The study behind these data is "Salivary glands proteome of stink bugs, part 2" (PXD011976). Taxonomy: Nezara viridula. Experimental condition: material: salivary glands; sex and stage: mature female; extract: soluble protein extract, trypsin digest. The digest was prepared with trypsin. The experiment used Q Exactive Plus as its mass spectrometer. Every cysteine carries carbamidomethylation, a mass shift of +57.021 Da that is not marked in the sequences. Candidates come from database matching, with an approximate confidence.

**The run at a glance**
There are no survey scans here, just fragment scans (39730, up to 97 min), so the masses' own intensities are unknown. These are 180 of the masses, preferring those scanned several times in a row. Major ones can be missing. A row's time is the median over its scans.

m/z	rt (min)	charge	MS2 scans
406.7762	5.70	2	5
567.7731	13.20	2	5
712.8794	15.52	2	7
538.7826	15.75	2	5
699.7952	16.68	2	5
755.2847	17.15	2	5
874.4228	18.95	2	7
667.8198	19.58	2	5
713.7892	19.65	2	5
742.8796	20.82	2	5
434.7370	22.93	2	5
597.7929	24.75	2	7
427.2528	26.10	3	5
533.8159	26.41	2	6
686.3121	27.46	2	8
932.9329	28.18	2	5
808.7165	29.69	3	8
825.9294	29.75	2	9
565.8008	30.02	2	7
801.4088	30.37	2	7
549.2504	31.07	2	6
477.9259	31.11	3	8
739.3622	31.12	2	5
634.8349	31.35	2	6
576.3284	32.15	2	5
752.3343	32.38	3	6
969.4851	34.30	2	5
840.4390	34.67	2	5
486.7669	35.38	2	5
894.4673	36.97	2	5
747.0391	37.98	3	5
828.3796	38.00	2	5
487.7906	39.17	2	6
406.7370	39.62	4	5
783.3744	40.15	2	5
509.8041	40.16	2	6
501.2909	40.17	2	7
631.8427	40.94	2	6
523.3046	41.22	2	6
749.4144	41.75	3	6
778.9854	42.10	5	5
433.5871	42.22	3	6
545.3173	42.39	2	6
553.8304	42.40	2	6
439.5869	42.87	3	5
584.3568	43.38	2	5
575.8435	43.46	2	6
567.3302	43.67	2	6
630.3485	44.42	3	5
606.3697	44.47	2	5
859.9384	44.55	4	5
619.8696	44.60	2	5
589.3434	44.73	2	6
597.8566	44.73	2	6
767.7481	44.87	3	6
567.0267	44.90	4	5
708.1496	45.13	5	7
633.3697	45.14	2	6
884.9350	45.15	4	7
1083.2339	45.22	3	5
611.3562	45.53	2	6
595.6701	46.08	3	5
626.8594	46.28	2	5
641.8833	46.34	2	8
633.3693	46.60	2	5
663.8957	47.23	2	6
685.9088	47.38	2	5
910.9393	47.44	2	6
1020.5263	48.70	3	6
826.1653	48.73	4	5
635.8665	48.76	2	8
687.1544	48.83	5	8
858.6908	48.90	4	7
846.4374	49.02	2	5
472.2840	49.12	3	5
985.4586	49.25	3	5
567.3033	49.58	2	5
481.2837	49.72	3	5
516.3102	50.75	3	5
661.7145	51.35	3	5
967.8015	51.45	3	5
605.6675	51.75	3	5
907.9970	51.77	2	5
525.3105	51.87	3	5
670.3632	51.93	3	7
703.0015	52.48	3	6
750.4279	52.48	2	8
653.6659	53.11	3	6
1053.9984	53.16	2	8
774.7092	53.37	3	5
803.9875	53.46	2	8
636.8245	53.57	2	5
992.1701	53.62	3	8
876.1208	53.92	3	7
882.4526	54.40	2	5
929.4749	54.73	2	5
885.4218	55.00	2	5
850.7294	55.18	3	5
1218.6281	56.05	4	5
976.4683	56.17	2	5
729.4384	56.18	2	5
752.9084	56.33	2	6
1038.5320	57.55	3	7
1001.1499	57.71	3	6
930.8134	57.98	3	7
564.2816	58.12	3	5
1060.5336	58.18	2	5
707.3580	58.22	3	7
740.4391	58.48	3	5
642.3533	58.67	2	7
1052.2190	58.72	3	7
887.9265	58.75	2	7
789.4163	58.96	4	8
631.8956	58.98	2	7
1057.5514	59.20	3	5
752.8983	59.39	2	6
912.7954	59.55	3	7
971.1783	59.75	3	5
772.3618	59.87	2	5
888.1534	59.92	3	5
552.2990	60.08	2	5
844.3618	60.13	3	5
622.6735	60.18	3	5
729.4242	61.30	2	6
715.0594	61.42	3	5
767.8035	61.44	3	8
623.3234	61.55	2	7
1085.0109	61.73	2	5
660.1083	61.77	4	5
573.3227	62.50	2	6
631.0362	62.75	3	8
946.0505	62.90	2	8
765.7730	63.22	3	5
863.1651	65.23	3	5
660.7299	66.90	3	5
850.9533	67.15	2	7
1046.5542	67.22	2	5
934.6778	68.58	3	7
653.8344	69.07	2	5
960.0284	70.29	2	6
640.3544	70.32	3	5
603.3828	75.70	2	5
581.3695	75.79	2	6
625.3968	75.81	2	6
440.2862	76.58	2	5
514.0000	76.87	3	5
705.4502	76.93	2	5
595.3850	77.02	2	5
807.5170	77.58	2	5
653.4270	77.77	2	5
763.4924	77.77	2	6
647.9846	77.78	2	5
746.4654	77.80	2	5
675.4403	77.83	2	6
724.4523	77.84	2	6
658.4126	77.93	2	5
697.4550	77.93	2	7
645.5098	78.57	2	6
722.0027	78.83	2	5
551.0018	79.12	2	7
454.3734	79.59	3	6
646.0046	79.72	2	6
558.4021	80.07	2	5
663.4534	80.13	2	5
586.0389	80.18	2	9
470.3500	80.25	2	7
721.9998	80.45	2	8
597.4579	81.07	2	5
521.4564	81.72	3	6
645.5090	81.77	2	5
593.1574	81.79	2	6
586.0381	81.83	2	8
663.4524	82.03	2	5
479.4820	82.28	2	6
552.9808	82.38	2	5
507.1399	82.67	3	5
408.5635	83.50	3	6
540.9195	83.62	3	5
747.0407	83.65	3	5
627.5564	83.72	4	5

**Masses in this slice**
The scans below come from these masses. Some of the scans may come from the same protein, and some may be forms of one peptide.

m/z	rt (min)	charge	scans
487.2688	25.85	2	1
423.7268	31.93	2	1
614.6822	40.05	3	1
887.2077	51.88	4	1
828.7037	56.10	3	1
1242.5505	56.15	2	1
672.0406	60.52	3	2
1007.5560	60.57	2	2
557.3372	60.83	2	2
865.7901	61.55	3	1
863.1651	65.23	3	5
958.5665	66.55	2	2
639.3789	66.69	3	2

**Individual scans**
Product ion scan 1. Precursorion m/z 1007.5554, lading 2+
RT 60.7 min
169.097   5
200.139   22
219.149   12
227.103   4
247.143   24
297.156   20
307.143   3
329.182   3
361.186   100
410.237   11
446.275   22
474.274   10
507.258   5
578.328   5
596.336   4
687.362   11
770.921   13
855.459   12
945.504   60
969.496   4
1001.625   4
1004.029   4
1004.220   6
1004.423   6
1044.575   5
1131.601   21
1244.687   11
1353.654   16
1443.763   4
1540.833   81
Suggested sequence: FVNIPAQISVPLLDSLCK (prob. 99%)
From: Protein BCCIP homolog (NEZAVI_LOCUS12746, A0A9P0HMD6)
Peak annotations: 169.097 [int. PA] | 219.149 [a2] | 247.143 [b2] | 297.156 [int. PAQ] | 307.143 [y2] | 329.182 [int. QIS] | 361.186 [b3] | 410.237 [int. IPAQ] | 446.275 [a4] | 474.274 [b4] | 507.258 [y4] | 596.336 [int. PAQISV] | 770.921 [y14++] | 945.504 [y8] | 1044.575 [y9] | 1131.601 [y10] | 1244.687 [y11] | 1540.833 [y14]

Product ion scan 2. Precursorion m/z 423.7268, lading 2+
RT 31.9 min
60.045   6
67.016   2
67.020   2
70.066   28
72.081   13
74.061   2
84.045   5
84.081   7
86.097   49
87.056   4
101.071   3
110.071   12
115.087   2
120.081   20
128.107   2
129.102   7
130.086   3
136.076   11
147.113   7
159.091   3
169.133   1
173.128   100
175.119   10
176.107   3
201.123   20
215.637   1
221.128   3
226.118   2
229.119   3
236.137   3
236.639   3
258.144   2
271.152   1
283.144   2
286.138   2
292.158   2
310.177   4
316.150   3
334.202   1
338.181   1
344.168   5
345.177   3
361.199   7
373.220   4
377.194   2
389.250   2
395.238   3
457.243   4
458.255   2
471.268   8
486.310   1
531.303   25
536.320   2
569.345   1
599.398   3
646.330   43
Suggested sequence: SLDGIWR (prob. 90%)
From: Beta-glucuronidase (NEZAVI_LOCUS13681, A0A9P0HPK1)
Peak annotations: 60.045 [a1] | 86.097 [imm. L/I] | 159.091 [imm. W] | 173.128 [a2] | 175.119 [y1] | 201.123 [b2] | 229.119 [int. LD] | 286.138 [int. LDG] | 316.150 [b3] | 344.168 [y2-NH3] | 361.199 [y2] | 531.303 [y4] | 646.330 [y5]

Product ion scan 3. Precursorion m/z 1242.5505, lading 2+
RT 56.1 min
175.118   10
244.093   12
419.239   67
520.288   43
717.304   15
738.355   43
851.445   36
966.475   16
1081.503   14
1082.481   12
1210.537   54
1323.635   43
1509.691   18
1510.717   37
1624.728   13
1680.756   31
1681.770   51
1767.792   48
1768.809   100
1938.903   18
Suggested sequence: NETDSGLSGNWLEDDISMTPFR (prob. 99%)
From: Protein BCCIP homolog (NEZAVI_LOCUS12746, A0A9P0HMD6)
Peak annotations: 175.118 [y1] | 244.093 [b2] | 419.239 [y3] | 520.288 [y4] | 717.304 [b7] | 738.355 [y6] | 851.445 [y7] | 966.475 [y8] | 1081.503 [y9] | 1210.537 [y10] | 1323.635 [y11] | 1509.691 [y12] | 1680.756 [y14] | 1681.770 [y14 isotope] | 1767.792 [y15] | 1768.809 [y15 isotope]

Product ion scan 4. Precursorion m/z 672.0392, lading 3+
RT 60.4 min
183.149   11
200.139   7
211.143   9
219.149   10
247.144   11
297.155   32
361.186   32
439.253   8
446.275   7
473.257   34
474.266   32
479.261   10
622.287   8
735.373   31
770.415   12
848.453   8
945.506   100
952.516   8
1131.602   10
The same neutral mass as scan 1, in a different charge state and at about the same time. The peaks in common include scan 1's b2, b3, b4, y8 and y10.
Suggested sequence: FVNIPAQISVPLLDSLCK (prob. 99%)
From: Protein BCCIP homolog (NEZAVI_LOCUS12746, A0A9P0HMD6)
Peak annotations: 183.149 [int. IP-CO] | 211.143 [int. IP] | 219.149 [a2] | 247.144 [b2] | 297.155 [int. PAQ] | 361.186 [b3] | 439.253 [int. PLLD] | 446.275 [a4] | 473.257 [y8++] | 474.266 [b4] | 622.287 [y5] | 735.373 [y6] | 770.415 [b7] | 848.453 [y7] | 945.506 [y8] | 952.516 [b9-H2O] | 1131.602 [y10]

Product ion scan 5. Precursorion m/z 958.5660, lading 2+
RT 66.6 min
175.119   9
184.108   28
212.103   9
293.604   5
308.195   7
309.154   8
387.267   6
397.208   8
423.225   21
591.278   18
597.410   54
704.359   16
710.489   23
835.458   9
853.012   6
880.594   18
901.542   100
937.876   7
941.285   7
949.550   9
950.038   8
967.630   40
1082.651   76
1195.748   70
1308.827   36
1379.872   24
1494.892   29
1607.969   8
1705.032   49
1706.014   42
Suggested sequence: NPPIDALIDSGILPILVR (prob. 99%)
From: Importin subunit alpha (NEZAVI_LOCUS6309, A0A9P0H691)
Peak annotations: 175.119 [y1] | 184.108 [a2] | 212.103 [b2] | 308.195 [int. PPI] | 309.154 [b3] | 387.267 [y3] | 397.208 [int. PIDA] | 423.225 [int. PPID] | 591.278 [b6-NH3] | 597.410 [y5] | 704.359 [b7-NH3] | 710.489 [y6] | 853.012 [y16++] | 880.594 [y8] | 901.542 [y17++] | 949.550 [precursor-H2O++] | 950.038 [precursor-NH3++] | 967.630 [y9] | 1082.651 [y10] | 1195.748 [y11] | 1308.827 [y12] | 1379.872 [y13] | 1494.892 [y14] | 1607.969 [y15] | 1705.032 [y16]

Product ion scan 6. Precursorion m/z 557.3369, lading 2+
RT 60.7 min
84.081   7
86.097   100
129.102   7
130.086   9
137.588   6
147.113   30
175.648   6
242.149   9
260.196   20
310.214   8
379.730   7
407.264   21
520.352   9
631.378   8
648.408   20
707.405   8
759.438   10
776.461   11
Suggested sequence: (-17.03)-QLLQQLFLK (prob. 99%)
From: Protein BCCIP homolog (NEZAVI_LOCUS12746, A0A9P0HMD6)
Peak annotations: 84.081 [imm. K-NH3] | 86.097 [imm. L/I] | 129.102 [y1-H2O] | 130.086 [y1-NH3] | 147.113 [y1] | 242.149 [int. LQ] | 260.196 [y2] | 310.214 [a3] | 407.264 [y3] | 520.352 [y4] | 631.378 [y5-NH3] | 648.408 [y5] | 707.405 [b6] | 759.438 [y6-NH3] | 776.461 [y6]

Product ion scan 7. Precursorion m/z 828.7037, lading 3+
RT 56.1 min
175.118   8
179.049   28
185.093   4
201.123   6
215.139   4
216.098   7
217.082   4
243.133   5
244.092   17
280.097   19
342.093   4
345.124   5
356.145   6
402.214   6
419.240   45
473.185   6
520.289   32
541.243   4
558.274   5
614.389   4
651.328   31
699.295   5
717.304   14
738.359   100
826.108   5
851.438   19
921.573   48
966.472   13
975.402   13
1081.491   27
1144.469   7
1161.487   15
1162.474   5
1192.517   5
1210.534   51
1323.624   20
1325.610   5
Same neutral mass as scan 3, in a different charge state and at about the same time. The peaks in common include that scan's y3, y4, y6, y7, y8, y9, y10 and y11.
Suggested sequence: NETDSGLSGNWLEDDISMTPFR (prob. 99%)
From: Protein BCCIP homolog (NEZAVI_LOCUS12746, A0A9P0HMD6)
Peak annotations: 175.118 [y1] | 201.123 [int. LS] | 215.139 [int. LE-CO] | 216.098 [a2] | 217.082 [int. TD] | 243.133 [int. LE] | 244.092 [b2] | 402.214 [y3-NH3] | 419.240 [y3] | 473.185 [int. LEDD] | 520.289 [y4] | 651.328 [y5] | 699.295 [b7-H2O] | 717.304 [b7] | 738.359 [y6] | 851.438 [y7] | 966.472 [y8] | 975.402 [b10] | 1081.491 [y9] | 1161.487 [b11] | 1192.517 [y10-H2O] | 1210.534 [y10] | 1323.624 [y11]

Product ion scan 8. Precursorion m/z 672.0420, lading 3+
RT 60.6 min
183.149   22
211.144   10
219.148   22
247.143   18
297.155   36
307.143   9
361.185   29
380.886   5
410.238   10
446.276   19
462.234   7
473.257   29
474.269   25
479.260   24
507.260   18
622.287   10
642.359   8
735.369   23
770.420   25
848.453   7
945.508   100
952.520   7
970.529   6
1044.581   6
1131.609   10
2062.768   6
Same neutral mass as scan 1, at another charge and at about the same time. The peaks in common include that scan's b2, b3, b4, y2, y4, y8, y9 and y10.
Suggested sequence: FVNIPAQISVPLLDSLCK (prob. 99%)
From: Protein BCCIP homolog (NEZAVI_LOCUS12746, A0A9P0HMD6)
Peak annotations: 183.149 [int. IP-CO] | 211.144 [int. IP] | 219.148 [a2] | 247.143 [b2] | 297.155 [int. PAQ] | 307.143 [y2] | 361.185 [b3] | 410.238 [int. IPAQ] | 446.276 [a4] | 473.257 [y8++] | 474.269 [b4] | 507.260 [y4] | 622.287 [y5] | 642.359 [b6] | 735.369 [y6] | 770.420 [b7] | 848.453 [y7] | 945.508 [y8] | 952.520 [b9-H2O] | 970.529 [b9] | 1044.581 [y9] | 1131.609 [y10]

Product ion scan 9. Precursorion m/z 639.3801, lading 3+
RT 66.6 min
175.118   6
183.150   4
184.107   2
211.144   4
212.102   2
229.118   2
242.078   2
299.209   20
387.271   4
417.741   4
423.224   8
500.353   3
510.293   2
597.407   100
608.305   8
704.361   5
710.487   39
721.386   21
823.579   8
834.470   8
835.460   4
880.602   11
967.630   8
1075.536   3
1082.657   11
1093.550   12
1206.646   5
The same neutral mass as scan 5, in a different charge state and at about the same time. Shared peaks include that scan's b2, y1, y3, y5, y6, y8, y9 and y10.
Suggested sequence: NPPIDALIDSGILPILVR (prob. 99%)
From: Importin subunit alpha (NEZAVI_LOCUS6309, A0A9P0H691)
Peak annotations: 175.118 [y1] | 183.150 [int. PI-CO] | 184.107 [a2] | 211.144 [int. PI] | 212.102 [b2] | 229.118 [int. ID] | 299.209 [y5++] | 387.271 [y3] | 423.224 [int. PPID] | 500.353 [y4] | 510.293 [int. PIDAL] | 597.407 [y5] | 608.305 [b6] | 704.361 [b7-NH3] | 710.487 [y6] | 721.386 [b7] | 823.579 [y7] | 834.470 [b8] | 880.602 [y8] | 967.630 [y9] | 1075.536 [b11-H2O] | 1082.657 [y10] | 1093.550 [b11] | 1206.646 [b12]

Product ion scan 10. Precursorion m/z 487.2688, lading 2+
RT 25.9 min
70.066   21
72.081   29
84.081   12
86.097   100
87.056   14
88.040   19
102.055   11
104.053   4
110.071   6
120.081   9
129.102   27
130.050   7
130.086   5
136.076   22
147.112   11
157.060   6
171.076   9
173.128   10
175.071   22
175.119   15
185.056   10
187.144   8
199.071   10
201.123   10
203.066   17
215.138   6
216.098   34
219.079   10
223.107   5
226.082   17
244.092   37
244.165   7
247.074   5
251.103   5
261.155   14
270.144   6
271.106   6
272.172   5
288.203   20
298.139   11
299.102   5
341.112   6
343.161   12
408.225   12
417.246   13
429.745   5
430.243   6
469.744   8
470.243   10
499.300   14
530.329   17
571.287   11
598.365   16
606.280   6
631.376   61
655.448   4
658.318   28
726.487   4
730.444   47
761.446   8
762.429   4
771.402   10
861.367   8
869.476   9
Suggested sequence: NEVTIELR (prob. 99%)
From: Importin subunit alpha (NEZAVI_LOCUS6309, A0A9P0H691)
Peak annotations: 72.081 [imm. V] | 86.097 [imm. L/I] | 87.056 [a1] | 102.055 [imm. E] | 173.128 [int. VT-CO] | 175.119 [y1] | 187.144 [int. TI-CO] | 201.123 [int. VT] | 215.138 [int. TI] | 216.098 [a2] | 226.082 [b2-H2O] | 244.092 [b2] | 288.203 [y2] | 343.161 [b3] | 417.246 [y3] | 430.243 [y7++] | 530.329 [y4] | 631.376 [y5] | 730.444 [y6]
Looks chimeric with: DSLSYFNK, 2+, precursor 487.24. Ions: 147.112 [y1] | 203.066 [b2] | 261.155 [y2] | 408.225 [y3] | 571.287 [y4] | 658.318 [y5] | 771.402 [y6]

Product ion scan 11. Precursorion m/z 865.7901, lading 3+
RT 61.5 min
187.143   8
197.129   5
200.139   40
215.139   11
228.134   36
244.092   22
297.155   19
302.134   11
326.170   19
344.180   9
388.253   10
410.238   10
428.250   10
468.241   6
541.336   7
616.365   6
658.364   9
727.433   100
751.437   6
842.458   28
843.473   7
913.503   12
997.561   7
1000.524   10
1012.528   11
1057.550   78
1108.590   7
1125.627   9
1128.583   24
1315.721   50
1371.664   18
Suggested sequence: NLSLINLDELVNEAGSADPEIQLK (prob. 99%)
From: Importin subunit alpha (NEZAVI_LOCUS6309, A0A9P0H691)
Peak annotations: 200.139 [a2] | 228.134 [b2] | 244.092 [int. NE] | 297.155 [b3-H2O] | 388.253 [y3] | 410.238 [b4-H2O] | 428.250 [b4] | 468.241 [int. PEIQ] | 541.336 [b5] | 727.433 [y6] | 751.437 [b7-NH3] | 842.458 [y7] | 913.503 [y8] | 1000.524 [y9] | 1012.528 [b9] | 1057.550 [y10] | 1108.590 [b10-NH3] | 1125.627 [b10] | 1128.583 [y11] | 1371.664 [y13]

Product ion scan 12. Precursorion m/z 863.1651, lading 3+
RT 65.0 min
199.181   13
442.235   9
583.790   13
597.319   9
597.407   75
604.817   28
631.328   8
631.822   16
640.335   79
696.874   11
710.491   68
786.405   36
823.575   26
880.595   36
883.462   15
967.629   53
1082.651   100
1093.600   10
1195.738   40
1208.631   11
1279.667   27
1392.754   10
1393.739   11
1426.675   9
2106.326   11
Against scan 9, this peptide measures about 671.36 Da heavier. Shared peaks include scan 9's y5, y6, y7, y8, y9 and y10. Shifted by that mass: scan 9's b2 to 883.462 (b8 here), b6 to 1279.667 (b12 here), b7 to 1392.754 (b13 here).
Suggested sequence: LLSSDRNPPIDALIDSGILPILVR (prob. 99%)
From: Importin subunit alpha (NEZAVI_LOCUS6309, A0A9P0H691)
Peak annotations: 199.181 [a2] | 442.235 [b8++] | 597.407 [y5] | 604.817 [b11++] | 631.328 [b12-H2O++] | 631.822 [b12-NH3++] | 640.335 [b12++] | 696.874 [b13++] | 710.491 [y6] | 786.405 [b7] | 823.575 [y7] | 880.595 [y8] | 883.462 [b8] | 967.629 [y9] | 1082.651 [y10] | 1093.600 [b10] | 1195.738 [y11] | 1208.631 [b11] | 1279.667 [b12] | 1392.754 [b13]

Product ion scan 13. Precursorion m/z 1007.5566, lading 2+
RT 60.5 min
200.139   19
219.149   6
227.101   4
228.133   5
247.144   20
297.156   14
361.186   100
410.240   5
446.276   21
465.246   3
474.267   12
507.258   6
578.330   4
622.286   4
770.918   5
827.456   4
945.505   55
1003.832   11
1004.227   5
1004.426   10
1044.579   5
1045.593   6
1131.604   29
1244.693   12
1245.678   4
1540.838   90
Same precursor as scan 1 and at about the same time. Shared peaks include that scan's b4, y4, y8, y9, y10, y11, y14 and y14++.
Suggested sequence: FVNIPAQISVPLLDSLCK (prob. 99%)
From: Protein BCCIP homolog (NEZAVI_LOCUS12746, A0A9P0HMD6)
Peak annotations: 200.139 [int. NI-CO] | 219.149 [a2] | 228.133 [int. NI] | 247.144 [b2] | 297.156 [int. PAQ] | 361.186 [b3] | 410.240 [int. IPAQ] | 446.276 [a4] | 474.267 [b4] | 507.258 [y4] | 622.286 [y5] | 770.918 [y14++] | 827.456 [y15++] | 945.505 [y8] | 1044.579 [y9] | 1131.604 [y10] | 1244.693 [y11] | 1540.838 [y14]

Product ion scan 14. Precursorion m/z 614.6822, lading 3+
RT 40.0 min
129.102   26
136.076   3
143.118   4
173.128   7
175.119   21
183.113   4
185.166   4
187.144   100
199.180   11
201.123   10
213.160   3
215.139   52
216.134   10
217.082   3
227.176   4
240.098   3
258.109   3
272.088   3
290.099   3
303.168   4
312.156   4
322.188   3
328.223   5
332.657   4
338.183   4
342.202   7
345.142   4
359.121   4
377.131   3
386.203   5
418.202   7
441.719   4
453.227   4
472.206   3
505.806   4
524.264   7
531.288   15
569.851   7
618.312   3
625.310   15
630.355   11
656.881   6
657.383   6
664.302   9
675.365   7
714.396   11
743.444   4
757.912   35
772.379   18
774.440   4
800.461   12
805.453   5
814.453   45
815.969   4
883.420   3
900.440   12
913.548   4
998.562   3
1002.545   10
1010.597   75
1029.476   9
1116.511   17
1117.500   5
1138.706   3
Suggested sequence: TLLSDSSKPLGLVINER (prob. 99%)
From: Protein BCCIP homolog (NEZAVI_LOCUS12746, A0A9P0HMD6)
Peak annotations: 173.128 [int. LS-CO] | 175.119 [y1] | 183.113 [int. LS-H2O] | 185.166 [int. LV-CO] | 187.144 [a2] | 199.180 [int. LL-CO] | 201.123 [int. LS] | 213.160 [int. LV] | 215.139 [b2] | 216.134 [int. SK] | 227.176 [int. LL] | 272.088 [int. SDS-H2O] | 290.099 [int. SDS] | 303.168 [int. SSK] | 328.223 [b3] | 377.131 [int. SDSS] | 418.202 [y3] | 505.806 [y9++] | 531.288 [y4] | 569.851 [y10++] | 630.355 [y5] | 656.881 [y12++] | 657.383 [y12++ isotope] | 714.396 [y13++] | 743.444 [y6] | 757.912 [y14++] | 800.461 [y7] | 805.453 [y15-H2O++] | 814.453 [y15++] | 913.548 [y8] | 1010.597 [y9]

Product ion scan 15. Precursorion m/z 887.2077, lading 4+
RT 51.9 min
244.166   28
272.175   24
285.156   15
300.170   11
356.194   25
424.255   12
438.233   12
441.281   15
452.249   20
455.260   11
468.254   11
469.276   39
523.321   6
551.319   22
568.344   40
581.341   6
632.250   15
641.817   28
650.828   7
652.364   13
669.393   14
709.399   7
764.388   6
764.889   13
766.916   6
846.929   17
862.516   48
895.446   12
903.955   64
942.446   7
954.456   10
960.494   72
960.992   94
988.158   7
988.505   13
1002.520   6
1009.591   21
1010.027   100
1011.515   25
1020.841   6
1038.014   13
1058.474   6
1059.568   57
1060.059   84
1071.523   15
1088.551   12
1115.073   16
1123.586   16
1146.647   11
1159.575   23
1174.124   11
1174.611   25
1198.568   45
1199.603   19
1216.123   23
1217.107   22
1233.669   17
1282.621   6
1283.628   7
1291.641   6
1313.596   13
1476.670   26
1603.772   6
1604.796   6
Suggested sequence: AIGNIVTGTDEQTQVVLNCDALSHFPALLSHPK (prob. 99%)
From: Importin subunit alpha (NEZAVI_LOCUS6309, A0A9P0H691)
Peak annotations: 244.166 [y2] | 285.156 [int. IGN] | 356.194 [b4] | 441.281 [a5] | 452.249 [b5-NH3] | 468.254 [y4] | 469.276 [b5] | 551.319 [b6-NH3] | 568.344 [b6] | 581.341 [y5] | 652.364 [b7-NH3] | 669.393 [b7] | 709.399 [y13++] | 766.916 [y14++] | 846.929 [y15++] | 862.516 [y8] | 895.446 [y16-NH3++] | 903.955 [y16++] | 960.494 [y17++] | 960.992 [y17++ isotope] | 1009.591 [y9] | 1010.027 [y18++] | 1059.568 [y19++] | 1071.523 [b11] | 1115.073 [y20-NH3++] | 1123.586 [y20++] | 1146.647 [y10] | 1174.124 [y21++] | 1199.603 [b12] | 1233.669 [y11] | 1282.621 [b13-H2O] | 1283.628 [b13-NH3]

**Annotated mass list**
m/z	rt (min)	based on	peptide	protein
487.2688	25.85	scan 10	NEVTIELR	Importin subunit alpha (A0A9P0H691)
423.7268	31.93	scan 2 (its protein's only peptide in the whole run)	SLDGIWR	Beta-glucuronidase (A0A9P0HPK1) (rests on one peptide)
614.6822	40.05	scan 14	TLLSDSSKPLGLVINER	Protein BCCIP homolog (A0A9P0HMD6)
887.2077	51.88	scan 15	AIGNIVTGTDEQTQVVLNCDALSHFPALLSHPK	Importin subunit alpha (A0A9P0H691)
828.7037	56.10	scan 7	NETDSGLSGNWLEDDISMTPFR	Protein BCCIP homolog (A0A9P0HMD6)
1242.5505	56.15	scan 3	NETDSGLSGNWLEDDISMTPFR	Protein BCCIP homolog (A0A9P0HMD6)
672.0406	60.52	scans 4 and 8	FVNIPAQISVPLLDSLCK	Protein BCCIP homolog (A0A9P0HMD6)
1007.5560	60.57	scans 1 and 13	FVNIPAQISVPLLDSLCK	Protein BCCIP homolog (A0A9P0HMD6)
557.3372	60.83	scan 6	(-17.03)-QLLQQLFLK	Protein BCCIP homolog (A0A9P0HMD6)
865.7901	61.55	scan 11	NLSLINLDELVNEAGSADPEIQLK	Importin subunit alpha (A0A9P0H691)
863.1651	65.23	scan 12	LLSSDRNPPIDALIDSGILPILVR	Importin subunit alpha (A0A9P0H691)
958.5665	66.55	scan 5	NPPIDALIDSGILPILVR	Importin subunit alpha (A0A9P0H691)
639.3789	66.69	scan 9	NPPIDALIDSGILPILVR	Importin subunit alpha (A0A9P0H691)

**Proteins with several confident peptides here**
- Scans 1, 3, 4, 6, 7, 8, 13 and 14: 4 peptides of Protein BCCIP homolog (NEZAVI_LOCUS12746, A0A9P0HMD6). These scans cover residues 57-65, 148-182 and 254-275 of its 298 residues.
- Scans 5, 9, 10, 11, 12 and 15: 5 peptides of Importin subunit alpha (NEZAVI_LOCUS6309, A0A9P0H691). These scans cover residues 29-36, 63-86, 94-117 and 303-335 of its 514 residues.